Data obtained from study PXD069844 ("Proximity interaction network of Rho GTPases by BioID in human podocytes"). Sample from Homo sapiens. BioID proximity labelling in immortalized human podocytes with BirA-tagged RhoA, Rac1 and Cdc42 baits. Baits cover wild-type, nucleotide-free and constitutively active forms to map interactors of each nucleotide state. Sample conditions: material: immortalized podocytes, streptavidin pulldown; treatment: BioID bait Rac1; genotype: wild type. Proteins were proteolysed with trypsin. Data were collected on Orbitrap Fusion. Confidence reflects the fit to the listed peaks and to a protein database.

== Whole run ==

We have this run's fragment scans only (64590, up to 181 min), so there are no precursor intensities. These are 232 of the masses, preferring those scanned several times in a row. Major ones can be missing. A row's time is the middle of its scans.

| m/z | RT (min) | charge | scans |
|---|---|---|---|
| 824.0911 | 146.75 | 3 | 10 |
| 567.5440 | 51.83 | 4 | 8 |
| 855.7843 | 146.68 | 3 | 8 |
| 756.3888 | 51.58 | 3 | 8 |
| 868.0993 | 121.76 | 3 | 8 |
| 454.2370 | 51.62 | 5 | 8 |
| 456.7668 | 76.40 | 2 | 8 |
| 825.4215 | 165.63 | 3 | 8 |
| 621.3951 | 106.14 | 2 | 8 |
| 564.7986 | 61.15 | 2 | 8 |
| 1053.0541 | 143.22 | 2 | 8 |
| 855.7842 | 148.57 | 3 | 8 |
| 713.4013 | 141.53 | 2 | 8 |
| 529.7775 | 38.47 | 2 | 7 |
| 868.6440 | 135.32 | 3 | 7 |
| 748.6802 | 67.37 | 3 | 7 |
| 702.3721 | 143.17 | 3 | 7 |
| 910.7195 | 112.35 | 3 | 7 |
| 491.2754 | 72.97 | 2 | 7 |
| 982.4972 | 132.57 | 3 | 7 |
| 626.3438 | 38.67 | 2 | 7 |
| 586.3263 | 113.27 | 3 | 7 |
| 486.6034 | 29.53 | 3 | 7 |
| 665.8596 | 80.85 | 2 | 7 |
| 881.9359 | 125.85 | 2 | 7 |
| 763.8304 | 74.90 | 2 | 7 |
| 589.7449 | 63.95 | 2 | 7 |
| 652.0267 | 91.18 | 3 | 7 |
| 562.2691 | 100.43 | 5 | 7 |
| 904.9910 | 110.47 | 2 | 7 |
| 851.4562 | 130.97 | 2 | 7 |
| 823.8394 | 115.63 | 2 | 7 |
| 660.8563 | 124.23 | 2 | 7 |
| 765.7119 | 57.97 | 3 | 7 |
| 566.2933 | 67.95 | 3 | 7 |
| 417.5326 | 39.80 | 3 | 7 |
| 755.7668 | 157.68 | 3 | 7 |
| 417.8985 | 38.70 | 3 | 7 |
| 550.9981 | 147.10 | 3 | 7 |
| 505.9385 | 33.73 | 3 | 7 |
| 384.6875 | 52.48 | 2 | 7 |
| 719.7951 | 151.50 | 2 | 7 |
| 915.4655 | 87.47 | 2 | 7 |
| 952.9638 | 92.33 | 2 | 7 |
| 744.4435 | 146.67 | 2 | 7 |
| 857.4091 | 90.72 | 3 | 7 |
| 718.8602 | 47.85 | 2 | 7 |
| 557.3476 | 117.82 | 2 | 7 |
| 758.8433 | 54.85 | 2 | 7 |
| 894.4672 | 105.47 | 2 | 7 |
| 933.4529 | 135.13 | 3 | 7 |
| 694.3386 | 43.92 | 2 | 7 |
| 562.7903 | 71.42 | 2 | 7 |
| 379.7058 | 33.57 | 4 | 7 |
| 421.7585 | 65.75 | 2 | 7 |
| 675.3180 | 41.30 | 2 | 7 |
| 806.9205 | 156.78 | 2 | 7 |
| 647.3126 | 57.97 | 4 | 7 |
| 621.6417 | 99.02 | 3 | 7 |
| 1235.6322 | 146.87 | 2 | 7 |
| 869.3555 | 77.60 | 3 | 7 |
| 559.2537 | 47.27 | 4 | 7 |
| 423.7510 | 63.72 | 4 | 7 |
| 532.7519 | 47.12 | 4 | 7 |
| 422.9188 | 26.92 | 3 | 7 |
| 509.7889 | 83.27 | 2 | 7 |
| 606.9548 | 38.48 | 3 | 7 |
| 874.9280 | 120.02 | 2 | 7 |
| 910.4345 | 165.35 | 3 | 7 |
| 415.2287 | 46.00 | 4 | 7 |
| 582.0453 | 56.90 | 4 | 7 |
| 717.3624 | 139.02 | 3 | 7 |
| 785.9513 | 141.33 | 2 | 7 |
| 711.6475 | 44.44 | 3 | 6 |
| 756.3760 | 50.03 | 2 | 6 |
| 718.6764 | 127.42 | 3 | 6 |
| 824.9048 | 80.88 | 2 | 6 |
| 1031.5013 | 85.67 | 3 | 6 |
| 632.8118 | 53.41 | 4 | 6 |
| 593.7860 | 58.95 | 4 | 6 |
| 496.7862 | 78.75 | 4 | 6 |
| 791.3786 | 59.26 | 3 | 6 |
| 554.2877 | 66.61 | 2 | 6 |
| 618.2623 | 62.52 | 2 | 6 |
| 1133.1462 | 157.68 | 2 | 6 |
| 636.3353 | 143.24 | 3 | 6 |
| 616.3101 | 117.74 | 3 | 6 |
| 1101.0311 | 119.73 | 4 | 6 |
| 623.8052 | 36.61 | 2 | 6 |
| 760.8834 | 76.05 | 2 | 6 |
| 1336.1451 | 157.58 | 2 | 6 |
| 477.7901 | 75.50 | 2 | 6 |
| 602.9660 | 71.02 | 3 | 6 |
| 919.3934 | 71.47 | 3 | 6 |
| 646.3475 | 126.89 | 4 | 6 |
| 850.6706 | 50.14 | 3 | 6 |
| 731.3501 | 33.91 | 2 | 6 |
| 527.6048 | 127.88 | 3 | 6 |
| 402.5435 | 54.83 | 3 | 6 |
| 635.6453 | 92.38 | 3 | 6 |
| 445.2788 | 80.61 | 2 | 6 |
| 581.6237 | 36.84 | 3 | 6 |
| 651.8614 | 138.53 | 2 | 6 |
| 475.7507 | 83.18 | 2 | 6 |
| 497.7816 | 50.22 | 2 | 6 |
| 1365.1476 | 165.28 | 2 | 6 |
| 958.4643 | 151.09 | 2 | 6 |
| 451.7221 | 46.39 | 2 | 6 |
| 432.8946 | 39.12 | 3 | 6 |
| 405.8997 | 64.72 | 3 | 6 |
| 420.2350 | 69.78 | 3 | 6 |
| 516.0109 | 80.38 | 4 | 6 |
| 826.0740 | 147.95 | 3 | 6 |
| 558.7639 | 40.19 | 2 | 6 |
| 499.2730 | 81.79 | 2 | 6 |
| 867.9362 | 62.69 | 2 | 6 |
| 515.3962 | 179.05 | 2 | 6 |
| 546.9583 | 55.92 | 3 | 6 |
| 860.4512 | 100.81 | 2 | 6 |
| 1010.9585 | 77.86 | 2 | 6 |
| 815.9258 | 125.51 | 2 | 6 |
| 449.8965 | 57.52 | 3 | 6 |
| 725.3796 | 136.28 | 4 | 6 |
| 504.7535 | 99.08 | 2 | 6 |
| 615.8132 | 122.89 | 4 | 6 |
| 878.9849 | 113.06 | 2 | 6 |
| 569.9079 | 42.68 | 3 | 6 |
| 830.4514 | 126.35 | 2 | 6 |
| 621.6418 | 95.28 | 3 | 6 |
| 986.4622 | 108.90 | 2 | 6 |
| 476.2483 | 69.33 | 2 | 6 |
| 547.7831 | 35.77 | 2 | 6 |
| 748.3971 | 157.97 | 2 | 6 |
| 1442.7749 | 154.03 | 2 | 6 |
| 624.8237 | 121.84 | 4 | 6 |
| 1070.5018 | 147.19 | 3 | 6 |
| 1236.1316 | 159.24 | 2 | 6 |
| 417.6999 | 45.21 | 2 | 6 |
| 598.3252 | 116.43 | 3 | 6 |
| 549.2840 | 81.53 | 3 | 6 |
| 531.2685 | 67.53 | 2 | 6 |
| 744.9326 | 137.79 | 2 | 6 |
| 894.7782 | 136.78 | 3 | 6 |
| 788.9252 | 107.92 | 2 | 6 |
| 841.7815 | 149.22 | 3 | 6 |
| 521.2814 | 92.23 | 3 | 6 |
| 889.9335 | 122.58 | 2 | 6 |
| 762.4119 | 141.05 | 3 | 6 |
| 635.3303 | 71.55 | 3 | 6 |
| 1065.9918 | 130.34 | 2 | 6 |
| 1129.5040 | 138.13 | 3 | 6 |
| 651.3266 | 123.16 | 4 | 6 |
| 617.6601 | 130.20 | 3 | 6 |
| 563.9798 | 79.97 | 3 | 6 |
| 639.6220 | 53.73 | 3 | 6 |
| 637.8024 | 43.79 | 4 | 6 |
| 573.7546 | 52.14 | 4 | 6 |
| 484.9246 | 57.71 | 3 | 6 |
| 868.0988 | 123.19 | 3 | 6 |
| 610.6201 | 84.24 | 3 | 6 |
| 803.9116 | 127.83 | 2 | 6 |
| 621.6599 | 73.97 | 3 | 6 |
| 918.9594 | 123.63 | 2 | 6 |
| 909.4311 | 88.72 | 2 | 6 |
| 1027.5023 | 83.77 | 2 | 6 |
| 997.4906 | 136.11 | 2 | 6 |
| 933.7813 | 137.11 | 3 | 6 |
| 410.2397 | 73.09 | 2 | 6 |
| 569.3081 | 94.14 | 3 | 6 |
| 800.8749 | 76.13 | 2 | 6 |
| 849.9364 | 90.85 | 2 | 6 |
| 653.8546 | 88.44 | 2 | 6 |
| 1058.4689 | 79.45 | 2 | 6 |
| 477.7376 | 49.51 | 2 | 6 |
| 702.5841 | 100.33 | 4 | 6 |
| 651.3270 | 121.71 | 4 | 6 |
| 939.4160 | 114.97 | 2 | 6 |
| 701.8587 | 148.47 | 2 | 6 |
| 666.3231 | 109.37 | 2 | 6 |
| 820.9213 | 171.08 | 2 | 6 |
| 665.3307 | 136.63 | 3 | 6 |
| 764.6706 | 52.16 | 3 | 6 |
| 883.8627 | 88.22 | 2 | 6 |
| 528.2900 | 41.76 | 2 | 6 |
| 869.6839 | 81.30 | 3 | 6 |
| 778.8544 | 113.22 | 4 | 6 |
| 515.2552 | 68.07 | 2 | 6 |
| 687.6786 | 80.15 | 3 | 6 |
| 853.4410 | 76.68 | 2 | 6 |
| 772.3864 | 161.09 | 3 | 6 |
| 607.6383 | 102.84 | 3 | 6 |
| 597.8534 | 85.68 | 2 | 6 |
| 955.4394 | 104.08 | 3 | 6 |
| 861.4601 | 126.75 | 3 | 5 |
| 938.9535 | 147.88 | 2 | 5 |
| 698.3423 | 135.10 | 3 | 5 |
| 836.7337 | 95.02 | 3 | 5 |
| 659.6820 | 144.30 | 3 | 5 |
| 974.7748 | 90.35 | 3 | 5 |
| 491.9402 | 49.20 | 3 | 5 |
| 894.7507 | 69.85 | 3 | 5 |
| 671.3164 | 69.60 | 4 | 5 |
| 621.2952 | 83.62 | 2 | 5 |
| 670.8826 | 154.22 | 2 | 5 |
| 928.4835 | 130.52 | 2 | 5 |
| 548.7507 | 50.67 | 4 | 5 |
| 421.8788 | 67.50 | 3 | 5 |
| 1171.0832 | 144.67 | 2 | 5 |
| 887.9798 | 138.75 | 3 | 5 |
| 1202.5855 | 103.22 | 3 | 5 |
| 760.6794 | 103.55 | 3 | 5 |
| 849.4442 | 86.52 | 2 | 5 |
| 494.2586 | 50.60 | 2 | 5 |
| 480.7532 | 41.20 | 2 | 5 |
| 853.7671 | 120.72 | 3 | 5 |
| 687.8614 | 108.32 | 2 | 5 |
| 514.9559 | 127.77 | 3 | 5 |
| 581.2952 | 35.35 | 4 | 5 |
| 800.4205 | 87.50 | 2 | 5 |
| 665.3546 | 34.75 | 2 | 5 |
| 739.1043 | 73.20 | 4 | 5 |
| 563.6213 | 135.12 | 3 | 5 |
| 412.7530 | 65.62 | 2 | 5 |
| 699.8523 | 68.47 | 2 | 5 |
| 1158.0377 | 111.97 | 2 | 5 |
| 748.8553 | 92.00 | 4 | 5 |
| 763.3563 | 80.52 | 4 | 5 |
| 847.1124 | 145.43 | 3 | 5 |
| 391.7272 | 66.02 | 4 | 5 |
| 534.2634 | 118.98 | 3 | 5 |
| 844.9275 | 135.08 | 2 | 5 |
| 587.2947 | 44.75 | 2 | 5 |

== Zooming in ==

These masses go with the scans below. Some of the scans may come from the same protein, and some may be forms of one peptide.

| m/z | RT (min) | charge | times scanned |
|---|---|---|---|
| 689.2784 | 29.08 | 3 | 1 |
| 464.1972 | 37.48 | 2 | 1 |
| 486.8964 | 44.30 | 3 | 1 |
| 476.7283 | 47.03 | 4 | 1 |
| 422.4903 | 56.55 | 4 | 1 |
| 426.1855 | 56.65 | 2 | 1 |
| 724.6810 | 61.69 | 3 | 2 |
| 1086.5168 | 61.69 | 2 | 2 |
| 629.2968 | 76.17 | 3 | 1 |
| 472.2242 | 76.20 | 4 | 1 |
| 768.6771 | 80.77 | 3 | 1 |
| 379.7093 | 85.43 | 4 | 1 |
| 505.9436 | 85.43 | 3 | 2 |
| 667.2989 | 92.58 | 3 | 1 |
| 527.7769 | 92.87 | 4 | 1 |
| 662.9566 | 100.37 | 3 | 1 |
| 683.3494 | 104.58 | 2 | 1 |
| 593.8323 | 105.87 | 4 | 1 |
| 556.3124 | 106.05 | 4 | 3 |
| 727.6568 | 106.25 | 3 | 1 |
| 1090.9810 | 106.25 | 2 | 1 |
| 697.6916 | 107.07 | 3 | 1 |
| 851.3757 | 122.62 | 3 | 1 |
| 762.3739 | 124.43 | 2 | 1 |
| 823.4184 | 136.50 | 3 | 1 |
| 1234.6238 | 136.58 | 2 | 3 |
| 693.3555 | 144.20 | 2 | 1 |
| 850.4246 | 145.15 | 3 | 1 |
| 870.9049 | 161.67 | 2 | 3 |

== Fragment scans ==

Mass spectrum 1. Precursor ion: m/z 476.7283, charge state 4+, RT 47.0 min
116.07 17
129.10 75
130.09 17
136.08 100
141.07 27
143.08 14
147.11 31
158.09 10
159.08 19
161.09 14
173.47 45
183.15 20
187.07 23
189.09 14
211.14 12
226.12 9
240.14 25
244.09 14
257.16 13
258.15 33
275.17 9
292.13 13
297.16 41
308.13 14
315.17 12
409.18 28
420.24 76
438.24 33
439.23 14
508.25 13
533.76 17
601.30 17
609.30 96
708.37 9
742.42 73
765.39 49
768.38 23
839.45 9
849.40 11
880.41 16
Ions assigned: [(147.11, "y1"), (275.17, "y2"), (438.24, "y3"), (601.30, "y4"), (189.09, "b2"), (129.10, "y1-H2O"), (130.09, "y1-NH3"), (257.16, "y2-H2O"), (258.15, "y2-NH3"), (849.40, "y13-H2O 2+"), (161.09, "a2"), (136.08, "imm Y")]
Top candidate: STEKLEKEDENYYQK (confidence 90%)
Protein: Nostrin (NOSTRIN, Q8IVI9)
Apparently also in the isolation window: ADGVTVTC(cm)K (2+, m/z 476.23): b2 187.07, b3 244.09, y2 308.13, y3 409.18, y4 508.25, y5 609.30, y6 708.37, y7 765.39, y8 880.41

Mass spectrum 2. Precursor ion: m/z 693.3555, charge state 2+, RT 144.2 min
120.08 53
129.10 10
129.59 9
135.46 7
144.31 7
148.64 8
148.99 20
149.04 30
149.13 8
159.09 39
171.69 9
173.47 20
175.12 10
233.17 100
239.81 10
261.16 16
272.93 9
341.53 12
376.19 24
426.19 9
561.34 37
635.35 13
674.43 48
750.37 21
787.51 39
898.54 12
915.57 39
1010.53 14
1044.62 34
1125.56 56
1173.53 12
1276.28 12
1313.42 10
Ions assigned: [(635.35, "y5"), (750.37, "y6"), (1010.53, "y8"), (1125.56, "y9"), (261.16, "b2"), (376.19, "b3"), (129.10, "y1-H2O"), (233.17, "a2"), (120.08, "imm F")]
Top candidate: FIDFIDTC(cm)LIK (confidence 90%)
Protein: Misshapen-like kinase 1 (MINK1, Q8N4C8)

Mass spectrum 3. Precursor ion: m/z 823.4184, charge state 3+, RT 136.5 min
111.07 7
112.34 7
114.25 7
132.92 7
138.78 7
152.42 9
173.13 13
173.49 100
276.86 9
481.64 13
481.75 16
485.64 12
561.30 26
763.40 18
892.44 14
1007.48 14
Ions assigned: [(561.30, "y5"), (763.40, "y7"), (892.44, "y8"), (1007.48, "y9"), (173.13, "a2")]
Top candidate: LSISLPSYESLTGLDETTPTSTR (confidence 60%)
Protein: Transmembrane protein 51 (TMEM51, Q9NW97), if the peptide is right

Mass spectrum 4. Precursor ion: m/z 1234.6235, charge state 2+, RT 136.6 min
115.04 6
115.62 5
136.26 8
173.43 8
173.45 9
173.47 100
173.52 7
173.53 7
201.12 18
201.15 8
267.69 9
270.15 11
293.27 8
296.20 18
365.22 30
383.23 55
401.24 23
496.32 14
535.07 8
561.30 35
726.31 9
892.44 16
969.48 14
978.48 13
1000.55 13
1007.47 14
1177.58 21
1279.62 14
Ions assigned: [(561.30, "y5"), (892.44, "y8"), (1007.47, "y9"), (1177.58, "y11"), (201.12, "b2"), (401.24, "b4"), (296.20, "b3-H2O"), (383.23, "b4-H2O"), (496.32, "b5-H2O")]
Top candidate: LSISLPSYESLTGLDETTPTSTR (confidence 90%)
Protein: Transmembrane protein 51 (TMEM51, Q9NW97)

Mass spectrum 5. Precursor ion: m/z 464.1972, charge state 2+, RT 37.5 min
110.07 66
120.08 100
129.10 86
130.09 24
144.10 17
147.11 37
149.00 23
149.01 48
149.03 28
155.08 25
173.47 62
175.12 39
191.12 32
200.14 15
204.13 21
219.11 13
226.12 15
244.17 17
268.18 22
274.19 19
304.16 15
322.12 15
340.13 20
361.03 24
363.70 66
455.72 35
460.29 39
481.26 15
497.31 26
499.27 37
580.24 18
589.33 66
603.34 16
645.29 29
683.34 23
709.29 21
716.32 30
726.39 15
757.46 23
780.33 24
Ions assigned: [(175.12, "y1"), (304.16, "y2"), (580.24, "y4"), (709.29, "y5"), (780.33, "y6"), (219.11, "b2"), (645.29, "y5-CH4SO"), (716.32, "y6-CH4SO"), (191.12, "a2"), (120.08, "imm F")]
Top candidate: FAEM(ox)EER (confidence 90%)
Protein: Chromodomain-helicase-DNA-binding protein 4 (CHD4, Q14839)

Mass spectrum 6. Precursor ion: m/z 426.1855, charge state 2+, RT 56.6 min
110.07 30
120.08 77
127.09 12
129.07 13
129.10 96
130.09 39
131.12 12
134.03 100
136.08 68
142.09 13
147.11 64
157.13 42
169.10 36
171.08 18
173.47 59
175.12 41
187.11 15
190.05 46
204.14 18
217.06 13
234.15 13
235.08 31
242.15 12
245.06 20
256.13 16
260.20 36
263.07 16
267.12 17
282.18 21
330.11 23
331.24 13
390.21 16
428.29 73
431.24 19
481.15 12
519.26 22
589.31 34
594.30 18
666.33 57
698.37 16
Ions assigned: [(147.11, "y1"), (260.20, "y2"), (331.24, "y3"), (428.29, "y4"), (589.31, "y5"), (263.07, "b2"), (129.10, "y1-H2O"), (130.09, "y1-NH3"), (245.06, "b2-H2O"), (134.03, "a1"), (235.08, "a2"), (282.18, "int. PAL"), (330.11, "int. C(cm)PA")]
Top candidate: C(cm)TC(cm)PALK (confidence 99%)
Protein: Chromodomain-helicase-DNA-binding protein 4 (CHD4, Q14839)

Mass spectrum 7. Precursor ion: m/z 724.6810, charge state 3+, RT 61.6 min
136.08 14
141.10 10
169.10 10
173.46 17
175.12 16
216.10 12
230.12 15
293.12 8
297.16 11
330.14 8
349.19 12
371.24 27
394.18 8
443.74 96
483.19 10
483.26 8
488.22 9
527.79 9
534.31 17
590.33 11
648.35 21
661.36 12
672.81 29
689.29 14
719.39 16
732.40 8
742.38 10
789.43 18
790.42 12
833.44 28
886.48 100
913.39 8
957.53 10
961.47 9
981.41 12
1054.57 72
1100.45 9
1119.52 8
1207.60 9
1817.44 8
Ions assigned: [(175.12, "y1"), (349.19, "y3"), (590.33, "y5"), (661.36, "y6"), (732.40, "y7"), (789.43, "y8"), (886.48, "y9"), (443.74, "y9 2+"), (957.53, "y10"), (1054.57, "y11"), (527.79, "y11 2+"), (742.38, "y16 2+"), (488.22, "b6"), (689.29, "b8"), (913.39, "b11-NH3"), (1100.45, "b13-H2O"), (141.10, "int. PA-CO"), (169.10, "int. PA"), (216.10, "int. QS"), (297.16, "int. APGA"), (330.14, "int. QSN")]
Top candidate: ASSGGQSNPGSSTPAPGAAQLSSR (confidence 90%)
Protein: Nostrin (NOSTRIN, Q8IVI9)

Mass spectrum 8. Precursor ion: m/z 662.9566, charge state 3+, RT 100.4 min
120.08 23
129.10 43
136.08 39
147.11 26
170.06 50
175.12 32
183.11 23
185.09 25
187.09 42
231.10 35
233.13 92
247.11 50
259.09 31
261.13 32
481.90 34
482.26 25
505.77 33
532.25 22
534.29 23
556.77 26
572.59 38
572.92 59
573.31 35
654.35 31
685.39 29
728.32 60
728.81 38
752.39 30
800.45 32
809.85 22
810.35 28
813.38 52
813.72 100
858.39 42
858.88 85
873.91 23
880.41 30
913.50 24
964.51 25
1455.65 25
Ions assigned: [(147.11, "y1"), (800.45, "y7"), (482.26, "y8 2+"), (1455.65, "y12"), (728.32, "y12 2+"), (809.85, "y13 2+"), (858.39, "y14 2+"), (572.59, "y14 3+"), (532.25, "b5"), (129.10, "y1-H2O"), (120.08, "imm F"), (136.08, "imm Y"), (572.92, "y14 3+ M+1"), (810.35, "y13 2+ M+1"), (858.88, "y14 2+ M+1")]
Top candidate: DGVPYC(cm)ESDYHAQFGIK (confidence 90%)
Protein: Actin-binding LIM protein 3 (ABLIM3, O94929)

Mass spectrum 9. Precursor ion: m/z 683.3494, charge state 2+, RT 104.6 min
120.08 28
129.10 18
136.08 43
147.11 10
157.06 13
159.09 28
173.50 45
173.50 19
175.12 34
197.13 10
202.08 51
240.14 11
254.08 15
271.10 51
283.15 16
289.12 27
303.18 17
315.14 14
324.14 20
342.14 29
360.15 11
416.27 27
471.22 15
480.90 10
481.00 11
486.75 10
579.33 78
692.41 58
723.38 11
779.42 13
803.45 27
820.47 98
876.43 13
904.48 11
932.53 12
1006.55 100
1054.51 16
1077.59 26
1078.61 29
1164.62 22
Ions assigned: [(175.12, "y1"), (303.18, "y2"), (416.27, "y3"), (579.33, "y4"), (692.41, "y5"), (820.47, "y6"), (1006.55, "y7"), (1077.59, "y8"), (1164.62, "y9"), (202.08, "b2"), (289.12, "b3"), (360.15, "b4"), (271.10, "b3-H2O"), (342.14, "b4-H2O"), (136.08, "imm Y"), (159.09, "imm W")]
Top candidate: SNSAWQIYLQR (confidence 99%)
Protein: Misshapen-like kinase 1 (MINK1, Q8N4C8)

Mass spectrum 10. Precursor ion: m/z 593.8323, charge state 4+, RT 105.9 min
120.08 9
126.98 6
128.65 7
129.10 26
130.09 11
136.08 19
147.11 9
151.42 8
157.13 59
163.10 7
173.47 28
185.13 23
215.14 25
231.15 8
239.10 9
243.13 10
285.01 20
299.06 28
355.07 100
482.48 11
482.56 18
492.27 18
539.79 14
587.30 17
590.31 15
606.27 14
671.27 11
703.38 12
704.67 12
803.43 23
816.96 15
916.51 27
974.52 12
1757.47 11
Ions assigned: [(147.11, "y1"), (590.31, "y4"), (803.43, "y6"), (916.51, "y7"), (816.96, "y13 2+"), (185.13, "b2"), (129.10, "y1-H2O"), (130.09, "y1-NH3"), (157.13, "a2"), (136.08, "imm Y")]
Top candidate: AIELEAIKPTYQVLNVQEK(cm)K (confidence 40%)
Protein: Nostrin (NOSTRIN, Q8IVI9), if the peptide is right

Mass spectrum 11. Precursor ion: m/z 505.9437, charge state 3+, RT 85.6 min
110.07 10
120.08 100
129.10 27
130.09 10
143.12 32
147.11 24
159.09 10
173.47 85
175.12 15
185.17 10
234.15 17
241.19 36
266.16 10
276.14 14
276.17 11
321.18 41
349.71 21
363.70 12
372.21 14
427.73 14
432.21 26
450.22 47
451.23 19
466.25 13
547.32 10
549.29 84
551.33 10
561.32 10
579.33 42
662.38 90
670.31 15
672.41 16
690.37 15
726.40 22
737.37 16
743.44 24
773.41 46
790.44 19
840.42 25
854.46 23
Ions assigned: [(147.11, "y1"), (234.15, "y2"), (321.18, "y3"), (450.22, "y4"), (549.29, "y5"), (662.38, "y6"), (790.44, "y7"), (561.32, "y10 2+"), (266.16, "b2"), (466.25, "b4"), (579.33, "b5"), (726.40, "b6"), (363.70, "b6 2+"), (854.46, "b7"), (427.73, "b7 2+"), (129.10, "y1-H2O"), (130.09, "y1-NH3"), (432.21, "y4-H2O"), (773.41, "y7-NH3"), (551.33, "a5"), (276.14, "int. FQ"), (451.23, "int. HEAL"), (110.07, "imm H"), (120.08, "imm F")]
Top candidate: KHEALFQLVESSK (confidence 99%)
Protein: Nostrin (NOSTRIN, Q8IVI9)

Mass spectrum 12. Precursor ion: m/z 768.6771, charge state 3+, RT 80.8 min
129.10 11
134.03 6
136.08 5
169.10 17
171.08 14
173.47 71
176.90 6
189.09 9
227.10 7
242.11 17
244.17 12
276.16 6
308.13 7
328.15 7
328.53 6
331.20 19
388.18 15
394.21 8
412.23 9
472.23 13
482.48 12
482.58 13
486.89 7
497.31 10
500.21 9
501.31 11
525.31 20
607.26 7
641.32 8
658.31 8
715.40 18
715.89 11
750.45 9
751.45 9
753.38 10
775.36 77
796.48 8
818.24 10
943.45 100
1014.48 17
Ions assigned: [(276.16, "y2"), (607.26, "y5"), (775.36, "y7"), (388.18, "y7 2+"), (943.45, "y9"), (472.23, "y9 2+"), (1014.48, "y10"), (189.09, "b2"), (658.31, "b7"), (129.10, "y1-H2O"), (171.08, "b2-H2O"), (242.11, "b3-H2O"), (753.38, "b8-H2O"), (169.10, "int. AP"), (227.10, "int. PE"), (328.15, "int. PET"), (500.21, "int. PASED"), (641.32, "int. PETAIE")]
Top candidate: STAPETAIEC(cm)TQAPAPASEDEK (confidence 90%)
Protein: Chromodomain-helicase-DNA-binding protein 4 (CHD4, Q14839)

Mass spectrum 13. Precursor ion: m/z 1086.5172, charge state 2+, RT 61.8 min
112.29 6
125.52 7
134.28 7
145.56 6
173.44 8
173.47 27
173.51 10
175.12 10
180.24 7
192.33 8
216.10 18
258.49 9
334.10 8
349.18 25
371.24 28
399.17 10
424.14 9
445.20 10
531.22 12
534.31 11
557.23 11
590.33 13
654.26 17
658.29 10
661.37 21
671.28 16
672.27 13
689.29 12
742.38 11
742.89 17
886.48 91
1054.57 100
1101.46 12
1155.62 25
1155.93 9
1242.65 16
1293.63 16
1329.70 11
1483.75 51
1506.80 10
Same neutral mass as scan 7, at another charge and at about the same time. Shared peaks include scan 7's b8, y1, y3, y5, y6, y9, y11 and y16 2+.
Ions assigned: [(175.12, "y1"), (349.18, "y3"), (590.33, "y5"), (661.37, "y6"), (886.48, "y9"), (1054.57, "y11"), (1155.62, "y12"), (1242.65, "y13"), (1329.70, "y14"), (1483.75, "y16"), (742.38, "y16 2+"), (689.29, "b8"), (557.23, "b7-H2O"), (671.28, "b8-H2O"), (672.27, "b8-NH3"), (1101.46, "b13-NH3"), (216.10, "int. QS")]
Top candidate: ASSGGQSNPGSSTPAPGAAQLSSR (confidence 90%)
Protein: Nostrin (NOSTRIN, Q8IVI9)

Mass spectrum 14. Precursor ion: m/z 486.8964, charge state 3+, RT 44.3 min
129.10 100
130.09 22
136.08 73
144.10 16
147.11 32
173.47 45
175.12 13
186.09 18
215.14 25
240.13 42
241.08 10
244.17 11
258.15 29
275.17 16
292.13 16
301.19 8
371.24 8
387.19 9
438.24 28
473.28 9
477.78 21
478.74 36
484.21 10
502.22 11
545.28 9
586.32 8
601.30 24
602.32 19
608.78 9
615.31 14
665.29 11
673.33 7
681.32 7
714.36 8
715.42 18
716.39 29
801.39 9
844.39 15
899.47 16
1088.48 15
Relative to scan 1, the neutral mass is about 445.22 Da lighter. Recurring here: that scan's y1, y2, y3 and y4.
Ions assigned: [(147.11, "y1"), (275.17, "y2"), (438.24, "y3"), (601.30, "y4"), (844.39, "y6"), (608.78, "y9 2+"), (615.31, "b5"), (129.10, "y1-H2O"), (130.09, "y1-NH3"), (258.15, "y2-NH3"), (502.22, "b8-H2O 2+"), (215.14, "a2"), (387.19, "int. EKE"), (136.08, "imm Y")]
Top candidate: LEKEDENYYQK (confidence 99%)
Protein: Nostrin (NOSTRIN, Q8IVI9)

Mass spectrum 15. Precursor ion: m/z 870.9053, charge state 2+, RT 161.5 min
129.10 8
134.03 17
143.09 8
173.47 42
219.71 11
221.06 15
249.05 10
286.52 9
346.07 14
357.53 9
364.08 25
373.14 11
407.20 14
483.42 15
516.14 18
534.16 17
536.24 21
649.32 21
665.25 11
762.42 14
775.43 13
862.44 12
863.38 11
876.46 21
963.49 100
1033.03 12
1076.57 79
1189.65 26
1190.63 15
Ions assigned: [(407.20, "y3"), (536.24, "y4"), (649.32, "y5"), (762.42, "y6"), (876.46, "y7"), (963.49, "y8"), (1076.57, "y9"), (1189.65, "y10"), (249.05, "b2"), (364.08, "b3"), (665.25, "b6"), (129.10, "y1-H2O"), (346.07, "b3-H2O"), (534.16, "b5-H2O"), (134.03, "a1"), (221.06, "a2")]
Top candidate: C(cm)SDSTLLSNLLEEMK (confidence 99%)
Protein: AP-3 complex subunit delta-1 (AP3D1, O14617)

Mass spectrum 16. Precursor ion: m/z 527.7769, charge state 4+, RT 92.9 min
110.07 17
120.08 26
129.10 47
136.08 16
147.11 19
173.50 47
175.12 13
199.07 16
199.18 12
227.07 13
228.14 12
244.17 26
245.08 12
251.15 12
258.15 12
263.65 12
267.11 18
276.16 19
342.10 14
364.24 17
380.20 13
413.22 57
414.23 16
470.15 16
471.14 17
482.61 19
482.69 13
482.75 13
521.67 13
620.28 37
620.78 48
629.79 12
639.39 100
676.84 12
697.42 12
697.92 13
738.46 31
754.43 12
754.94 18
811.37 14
Ions assigned: [(147.11, "y1"), (276.16, "y2"), (413.22, "y3"), (263.65, "y4 2+"), (639.39, "y5"), (738.46, "y6"), (697.42, "y12 2+"), (754.43, "y13 2+"), (129.10, "y1-H2O"), (258.15, "y2-H2O"), (227.07, "b2-NH3"), (342.10, "b3-NH3"), (470.15, "b4-H2O"), (471.14, "b4-NH3"), (620.28, "b11-H2O 2+"), (620.78, "b11-NH3 2+"), (228.14, "int. LN"), (245.08, "int. DE"), (251.15, "int. IH"), (267.11, "int. HE"), (364.24, "int. IIH"), (380.20, "int. IHE"), (110.07, "imm H"), (697.92, "y12 2+ M+1")]
Top candidate: QDDELNLEKGDIVIIHEK (confidence 90%)
Protein: Nostrin (NOSTRIN, Q8IVI9)

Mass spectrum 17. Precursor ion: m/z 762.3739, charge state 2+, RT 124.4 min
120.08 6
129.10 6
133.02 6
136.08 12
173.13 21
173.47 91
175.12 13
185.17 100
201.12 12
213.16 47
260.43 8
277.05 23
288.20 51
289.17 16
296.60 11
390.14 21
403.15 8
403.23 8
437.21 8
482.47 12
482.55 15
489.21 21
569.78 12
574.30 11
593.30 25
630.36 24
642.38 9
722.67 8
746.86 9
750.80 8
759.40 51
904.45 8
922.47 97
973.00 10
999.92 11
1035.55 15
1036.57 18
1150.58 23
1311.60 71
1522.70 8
Ions assigned: [(175.12, "y1"), (288.20, "y2"), (403.23, "y3"), (630.36, "y5"), (759.40, "y6"), (922.47, "y7"), (1035.55, "y8"), (1150.58, "y9"), (1311.60, "y10"), (213.16, "b2"), (489.21, "b4"), (904.45, "y7-H2O"), (185.17, "a2"), (277.05, "int. C(cm)D"), (390.14, "int. IC(cm)D"), (136.08, "imm Y"), (1036.57, "y8 M+1")]
Top candidate: VIC(cm)DIYENLDLR (confidence 99%)
Protein: a variant or close relative of Actin-binding LIM protein 3 (ABLIM3, O94929)

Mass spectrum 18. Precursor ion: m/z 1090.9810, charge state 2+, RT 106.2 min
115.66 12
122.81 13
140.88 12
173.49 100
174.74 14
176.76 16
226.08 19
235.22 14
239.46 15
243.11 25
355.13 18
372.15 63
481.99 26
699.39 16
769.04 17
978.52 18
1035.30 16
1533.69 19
Ions assigned: [(1533.69, "y12"), (243.11, "b2"), (372.15, "b3"), (226.08, "b2-NH3"), (355.13, "b3-NH3")]
Top candidate: NQEYIC(cm)TQDYQQLYGTR (confidence 60%)
Protein: Actin-binding LIM protein 3 (ABLIM3, O94929), if the peptide is right

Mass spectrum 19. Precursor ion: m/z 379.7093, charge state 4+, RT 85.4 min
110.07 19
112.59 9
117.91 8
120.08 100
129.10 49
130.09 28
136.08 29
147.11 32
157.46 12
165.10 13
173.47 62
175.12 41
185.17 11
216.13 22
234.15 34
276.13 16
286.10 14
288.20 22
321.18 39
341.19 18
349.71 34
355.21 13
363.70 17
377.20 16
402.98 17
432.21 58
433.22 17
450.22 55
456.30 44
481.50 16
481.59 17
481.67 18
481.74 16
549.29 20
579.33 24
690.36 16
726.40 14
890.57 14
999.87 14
Same neutral mass as scan 11, at another charge and at about the same time. Shared peaks include that scan's b5, b6, b6 2+, y1, y2, y3, y4 and y5.
Ions assigned: [(147.11, "y1"), (234.15, "y2"), (321.18, "y3"), (450.22, "y4"), (549.29, "y5"), (579.33, "b5"), (726.40, "b6"), (363.70, "b6 2+"), (129.10, "y1-H2O"), (130.09, "y1-NH3"), (216.13, "y2-H2O"), (432.21, "y4-H2O"), (377.20, "b3-H2O"), (276.13, "int. FQ"), (110.07, "imm H"), (120.08, "imm F")]
Top candidate: KHEALFQLVESSK (confidence 99%)
Protein: Nostrin (NOSTRIN, Q8IVI9)

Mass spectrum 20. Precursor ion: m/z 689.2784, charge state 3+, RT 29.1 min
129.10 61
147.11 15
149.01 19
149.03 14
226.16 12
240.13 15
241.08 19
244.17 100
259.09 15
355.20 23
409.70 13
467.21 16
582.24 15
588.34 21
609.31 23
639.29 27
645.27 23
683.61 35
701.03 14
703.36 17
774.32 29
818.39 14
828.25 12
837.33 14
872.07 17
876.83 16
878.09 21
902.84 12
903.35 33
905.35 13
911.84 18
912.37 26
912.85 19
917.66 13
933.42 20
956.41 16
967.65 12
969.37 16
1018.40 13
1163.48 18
Ions assigned: [(147.11, "y1"), (244.17, "y2"), (588.34, "y5"), (703.36, "y6"), (818.39, "y7"), (409.70, "y7 2+"), (933.42, "y8"), (467.21, "y8 2+"), (1163.48, "y10"), (582.24, "y10 2+"), (969.37, "y16 2+"), (645.27, "b5"), (774.32, "b6"), (1018.40, "b8"), (911.84, "b15 2+"), (129.10, "y1-H2O"), (226.16, "y2-H2O"), (355.20, "y3-H2O"), (240.13, "b2-H2O"), (902.84, "b15-H2O 2+"), (241.08, "int. EE-H2O"), (259.09, "int. EE")]
Top candidate: KEEEEEEDDDDDSKEPK (confidence 99%)
Protein: Chromodomain-helicase-DNA-binding protein 4 (CHD4, Q14839)

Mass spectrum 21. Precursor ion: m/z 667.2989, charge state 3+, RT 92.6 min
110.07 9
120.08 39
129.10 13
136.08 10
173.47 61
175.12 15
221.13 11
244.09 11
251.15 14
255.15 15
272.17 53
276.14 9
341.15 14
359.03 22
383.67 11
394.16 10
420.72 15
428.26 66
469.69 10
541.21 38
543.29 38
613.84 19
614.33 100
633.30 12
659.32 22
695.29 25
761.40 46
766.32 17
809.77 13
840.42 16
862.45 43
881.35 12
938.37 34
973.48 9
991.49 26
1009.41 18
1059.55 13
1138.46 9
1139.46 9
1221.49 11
Ions assigned: [(175.12, "y1"), (272.17, "y2"), (428.26, "y4"), (543.29, "y5"), (614.33, "y6"), (761.40, "y7"), (862.45, "y8"), (991.49, "y9"), (251.15, "b2"), (541.21, "b4"), (695.29, "b6"), (766.32, "b7"), (383.67, "b7 2+"), (881.35, "b8"), (938.37, "b9"), (469.69, "b9 2+"), (1009.41, "b10"), (1138.46, "b11"), (255.15, "y2-NH3"), (973.48, "y9-H2O"), (394.16, "b3-H2O"), (1221.49, "b12-H2O"), (244.09, "int. GAD"), (341.15, "int. PGAD"), (110.07, "imm H"), (120.08, "imm F"), (1139.46, "b11 M+1")]
Top candidate: HLC(cm)EPGADGAETFADGVPR (confidence 99%)
Protein: Chromodomain-helicase-DNA-binding protein 4 (CHD4, Q14839) (or a close relative)

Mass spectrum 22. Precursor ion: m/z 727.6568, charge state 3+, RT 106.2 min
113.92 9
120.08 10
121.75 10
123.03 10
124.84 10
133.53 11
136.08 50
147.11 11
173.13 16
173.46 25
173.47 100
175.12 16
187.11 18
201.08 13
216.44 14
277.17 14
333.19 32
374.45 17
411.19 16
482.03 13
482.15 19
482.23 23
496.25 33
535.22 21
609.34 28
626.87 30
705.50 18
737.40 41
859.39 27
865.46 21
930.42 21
Ions assigned: [(175.12, "y1"), (333.19, "y3"), (496.25, "y4"), (609.34, "y5"), (737.40, "y6"), (865.46, "y7"), (535.22, "b4"), (136.08, "imm Y")]
Top candidate: NQEYIC(cm)TQDYQQLYGTR (confidence 90%)
Protein: Actin-binding LIM protein 3 (ABLIM3, O94929)

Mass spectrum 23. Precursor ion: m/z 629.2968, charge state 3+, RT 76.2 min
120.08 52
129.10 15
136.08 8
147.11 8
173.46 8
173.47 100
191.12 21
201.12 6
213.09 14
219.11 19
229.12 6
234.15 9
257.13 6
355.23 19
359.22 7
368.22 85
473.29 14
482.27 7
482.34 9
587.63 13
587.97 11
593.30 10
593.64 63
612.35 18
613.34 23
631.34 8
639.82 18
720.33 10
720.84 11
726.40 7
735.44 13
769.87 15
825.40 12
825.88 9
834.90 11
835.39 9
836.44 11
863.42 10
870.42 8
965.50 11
Ions assigned: [(147.11, "y1"), (234.15, "y2"), (612.35, "y5"), (836.44, "y7"), (720.33, "y12 2+"), (769.87, "y13 2+"), (219.11, "b2"), (129.10, "y1-H2O"), (825.40, "y14-H2O 2+"), (825.88, "y14-NH3 2+"), (191.12, "a2"), (120.08, "imm F")]
Top candidate: FAEVEC(cm)LAESHQHLSK (confidence 90%)
Protein: Chromodomain-helicase-DNA-binding protein 4 (CHD4, Q14839)

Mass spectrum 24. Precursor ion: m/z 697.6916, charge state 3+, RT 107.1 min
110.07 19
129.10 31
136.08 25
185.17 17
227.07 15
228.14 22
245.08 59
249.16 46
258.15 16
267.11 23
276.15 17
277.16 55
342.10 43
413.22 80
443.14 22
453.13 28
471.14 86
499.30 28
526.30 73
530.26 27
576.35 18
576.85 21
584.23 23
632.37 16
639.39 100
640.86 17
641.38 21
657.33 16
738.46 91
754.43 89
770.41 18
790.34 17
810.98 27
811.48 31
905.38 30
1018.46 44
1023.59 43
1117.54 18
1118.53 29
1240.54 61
Relative to scan 16, this peptide measures about 17.03 Da lighter. Recurring here: that scan's y2, y3, y5, y6 and y13 2+.
Ions assigned: [(276.15, "y2"), (413.22, "y3"), (526.30, "y4"), (639.39, "y5"), (738.46, "y6"), (1023.59, "y9"), (576.35, "y10 2+"), (640.86, "y11 2+"), (754.43, "y13 2+"), (810.98, "y14 2+"), (227.07, "b2"), (342.10, "b3"), (471.14, "b4"), (584.23, "b5"), (1240.54, "b11"), (129.10, "y1-H2O"), (258.15, "y2-H2O"), (453.13, "b4-H2O"), (443.14, "a4"), (228.14, "int. LN"), (245.08, "int. DE"), (267.11, "int. HE"), (110.07, "imm H"), (576.85, "y10 2+ M+1"), (811.48, "y14 2+ M+1")]
Top candidate: (pyro)-QDDELNLEKGDIVIIHEK (confidence 99%)
Protein: Nostrin (NOSTRIN, Q8IVI9)

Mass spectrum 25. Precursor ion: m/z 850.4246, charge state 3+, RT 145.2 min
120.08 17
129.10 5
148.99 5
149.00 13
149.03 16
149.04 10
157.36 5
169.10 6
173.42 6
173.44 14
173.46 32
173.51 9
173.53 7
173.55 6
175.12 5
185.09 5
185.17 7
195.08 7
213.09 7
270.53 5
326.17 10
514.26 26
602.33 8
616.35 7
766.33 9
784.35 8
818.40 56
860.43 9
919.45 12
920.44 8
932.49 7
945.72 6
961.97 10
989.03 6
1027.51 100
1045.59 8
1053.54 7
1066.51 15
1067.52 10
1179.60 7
Ions assigned: [(602.33, "y5"), (1027.51, "y9"), (514.26, "y9 2+"), (616.35, "b5"), (919.45, "b8"), (1066.51, "b9"), (1179.60, "b10"), (129.10, "y1-H2O"), (185.17, "a2"), (120.08, "imm F")]
Top candidate: VLQQFAAC(cm)FLETLPAQEEQTPK (confidence 60%)
Protein: Chromatin assembly factor 1 subunit A (CHAF1A, Q13111), if the peptide is right

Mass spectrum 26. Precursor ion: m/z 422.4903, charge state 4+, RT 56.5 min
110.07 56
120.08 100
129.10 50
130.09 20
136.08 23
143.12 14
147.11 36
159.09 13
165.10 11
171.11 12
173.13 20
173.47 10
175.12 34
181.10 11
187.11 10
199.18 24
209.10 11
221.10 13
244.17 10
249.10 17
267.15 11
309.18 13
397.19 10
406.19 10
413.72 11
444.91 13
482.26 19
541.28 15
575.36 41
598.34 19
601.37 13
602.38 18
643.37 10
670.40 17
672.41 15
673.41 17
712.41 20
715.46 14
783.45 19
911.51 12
Ions assigned: [(175.12, "y1"), (575.36, "y5"), (712.41, "y6"), (783.45, "y7"), (911.51, "y8"), (598.34, "y11 2+"), (444.91, "y12 3+"), (199.18, "a2"), (110.07, "imm H")]
Top candidate: LIQHANVQAHSSLIR (confidence 99%)
Protein: Syntaxin-binding protein 2 (STXBP2, Q15833)

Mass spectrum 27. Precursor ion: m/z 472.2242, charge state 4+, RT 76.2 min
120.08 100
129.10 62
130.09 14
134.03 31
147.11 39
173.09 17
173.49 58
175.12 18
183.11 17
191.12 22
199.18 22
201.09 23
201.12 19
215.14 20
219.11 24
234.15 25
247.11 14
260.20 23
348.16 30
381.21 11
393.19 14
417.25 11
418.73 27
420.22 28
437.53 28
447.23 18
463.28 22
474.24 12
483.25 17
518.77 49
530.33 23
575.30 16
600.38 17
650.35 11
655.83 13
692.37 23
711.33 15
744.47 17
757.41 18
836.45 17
Same neutral mass as scan 23, at another charge and at about the same time. Recurring here: that scan's b2, y1, y2 and y7.
Ions assigned: [(147.11, "y1"), (234.15, "y2"), (836.45, "y7"), (418.73, "y7 2+"), (483.25, "y8 2+"), (518.77, "y9 2+"), (575.30, "y10 2+"), (219.11, "b2"), (348.16, "b3"), (447.23, "b4"), (129.10, "y1-H2O"), (130.09, "y1-NH3"), (474.24, "y8-H2O 2+"), (711.33, "y12-H2O 2+"), (191.12, "a2"), (173.09, "int. AE-CO"), (183.11, "int. LS-H2O"), (201.09, "int. AE"), (201.12, "int. LS"), (120.08, "imm F")]
Top candidate: FAEVEC(cm)LAESHQHLSK (confidence 99%)
Protein: Chromodomain-helicase-DNA-binding protein 4 (CHD4, Q14839)

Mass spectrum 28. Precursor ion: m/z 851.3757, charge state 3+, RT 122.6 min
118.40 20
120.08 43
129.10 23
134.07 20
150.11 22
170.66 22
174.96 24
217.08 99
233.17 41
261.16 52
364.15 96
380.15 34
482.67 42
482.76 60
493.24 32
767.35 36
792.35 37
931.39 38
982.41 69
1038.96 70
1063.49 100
Ions assigned: [(1063.49, "y9"), (792.35, "y13 2+"), (931.39, "y15 2+"), (217.08, "b2"), (364.15, "b3"), (233.17, "int. FL-CO"), (261.16, "int. FL"), (380.15, "int. TDY"), (493.24, "int. LTDY"), (120.08, "imm F")]
Top candidate: SEFLLTDYFEEDPNSAM(ox)DKER (confidence 90%)
Protein: Nostrin (NOSTRIN, Q8IVI9)

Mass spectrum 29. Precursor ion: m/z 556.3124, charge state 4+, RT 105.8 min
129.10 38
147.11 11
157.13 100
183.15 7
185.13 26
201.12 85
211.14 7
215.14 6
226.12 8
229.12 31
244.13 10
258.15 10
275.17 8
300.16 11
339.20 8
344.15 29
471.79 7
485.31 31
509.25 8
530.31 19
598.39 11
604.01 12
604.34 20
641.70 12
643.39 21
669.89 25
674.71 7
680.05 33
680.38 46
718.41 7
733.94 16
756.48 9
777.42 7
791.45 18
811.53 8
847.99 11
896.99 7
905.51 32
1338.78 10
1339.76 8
Ions assigned: [(147.11, "y1"), (275.17, "y2"), (485.31, "y4"), (598.39, "y5"), (471.79, "y8 2+"), (1338.78, "y12"), (669.89, "y12 2+"), (733.94, "y13 2+"), (791.45, "y14 2+"), (847.99, "y15 2+"), (905.51, "y16 2+"), (604.01, "y16 3+"), (641.70, "y17 3+"), (680.05, "y18 3+"), (185.13, "b2"), (300.16, "b3"), (129.10, "y1-H2O"), (258.15, "y2-NH3"), (896.99, "y16-NH3 2+"), (157.13, "a2"), (183.15, "int. PL-CO"), (201.12, "int. LD-CO"), (211.14, "int. PL"), (229.12, "int. LD"), (244.13, "int. DK"), (339.20, "int. PIQ"), (344.15, "int. DID"), (604.34, "y16 3+ M+1"), (680.38, "y18 3+ M+1")]
Top candidate: ALDIDLDKPLADSEKLPIQK (confidence 99%)
Protein: AP-3 complex subunit delta-1 (AP3D1, O14617)

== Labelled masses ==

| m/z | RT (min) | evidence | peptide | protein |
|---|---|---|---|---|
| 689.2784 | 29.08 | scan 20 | KEEEEEEDDDDDSKEPK | CHD4 |
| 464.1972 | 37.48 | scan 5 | FAEM(ox)EER | CHD4 |
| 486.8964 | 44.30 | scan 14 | LEKEDENYYQK | NOSTRIN |
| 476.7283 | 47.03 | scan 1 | STEKLEKEDENYYQK | NOSTRIN |
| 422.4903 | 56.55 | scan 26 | LIQHANVQAHSSLIR | STXBP2 |
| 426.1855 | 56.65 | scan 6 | C(cm)TC(cm)PALK | CHD4 |
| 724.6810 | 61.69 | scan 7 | ASSGGQSNPGSSTPAPGAAQLSSR | NOSTRIN |
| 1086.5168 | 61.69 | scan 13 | ASSGGQSNPGSSTPAPGAAQLSSR | NOSTRIN |
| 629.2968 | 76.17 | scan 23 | FAEVEC(cm)LAESHQHLSK | CHD4 |
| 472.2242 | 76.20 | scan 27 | FAEVEC(cm)LAESHQHLSK | CHD4 |
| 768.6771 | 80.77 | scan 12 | STAPETAIEC(cm)TQAPAPASEDEK | CHD4 |
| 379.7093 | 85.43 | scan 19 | KHEALFQLVESSK | NOSTRIN |
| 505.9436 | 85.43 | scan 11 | KHEALFQLVESSK | NOSTRIN |
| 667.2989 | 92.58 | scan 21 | HLC(cm)EPGADGAETFADGVPR | CHD4 (or a close relative) |
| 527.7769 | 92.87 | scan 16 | QDDELNLEKGDIVIIHEK | NOSTRIN |
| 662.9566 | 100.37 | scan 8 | DGVPYC(cm)ESDYHAQFGIK | ABLIM3 |
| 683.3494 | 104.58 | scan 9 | SNSAWQIYLQR | MINK1 |
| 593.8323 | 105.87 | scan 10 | AIELEAIKPTYQVLNVQEK(cm)K (only a guess) | NOSTRIN, if the peptide is right |
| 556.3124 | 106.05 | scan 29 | ALDIDLDKPLADSEKLPIQK | AP3D1 |
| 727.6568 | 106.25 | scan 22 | NQEYIC(cm)TQDYQQLYGTR | ABLIM3 |
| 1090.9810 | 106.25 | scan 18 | NQEYIC(cm)TQDYQQLYGTR (uncertain) | ABLIM3, if the peptide is right |
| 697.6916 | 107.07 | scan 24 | (pyro)-QDDELNLEKGDIVIIHEK | NOSTRIN |
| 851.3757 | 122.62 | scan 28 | SEFLLTDYFEEDPNSAM(ox)DKER | NOSTRIN |
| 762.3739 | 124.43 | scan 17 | VIC(cm)DIYENLDLR | a variant or close relative of ABLIM3 |
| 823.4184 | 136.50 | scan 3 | LSISLPSYESLTGLDETTPTSTR (uncertain) | TMEM51, if the peptide is right |
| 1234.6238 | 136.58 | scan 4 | LSISLPSYESLTGLDETTPTSTR | TMEM51 |
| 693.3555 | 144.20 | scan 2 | FIDFIDTC(cm)LIK | MINK1 |
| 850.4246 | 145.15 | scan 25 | VLQQFAAC(cm)FLETLPAQEEQTPK (uncertain) | CHAF1A, if the peptide is right |
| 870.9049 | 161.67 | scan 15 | C(cm)SDSTLLSNLLEEMK | AP3D1 |

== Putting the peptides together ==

- Scans 1, 7, 11, 13, 14, 16, 19, 24 and 28: 6 peptides of Nostrin (NOSTRIN, Q8IVI9). These scans cover residues 146-158, 176-190, 277-297, 418-441 and 453-470 of its 506 residues. Scan 10 may belong here too.
- Scans 2 and 9: 2 peptides of Misshapen-like kinase 1 (MINK1, Q8N4C8). These scans cover residues 262-272 and 699-709 of its 1332 residues.
- Scans 5, 6, 12, 20, 21, 23 and 27: 6 peptides of Chromodomain-helicase-DNA-binding protein 4 (CHD4, Q14839). These scans cover residues 133-149, 493-499, 605-611, 1466-1484, 1585-1606 and 1822-1837 of its 1912 residues. 1 of the peptides could also come from a close relative.
- Scans 8, 17 and 22: 3 peptides of Actin-binding LIM protein 3 (ABLIM3, O94929) or of its close relatives. Scan 18 may belong here too.
- Scans 15 and 29: 2 peptides of AP-3 complex subunit delta-1 (AP3D1, O14617). These scans cover residues 801-820 and 1133-1147 of its 1153 residues.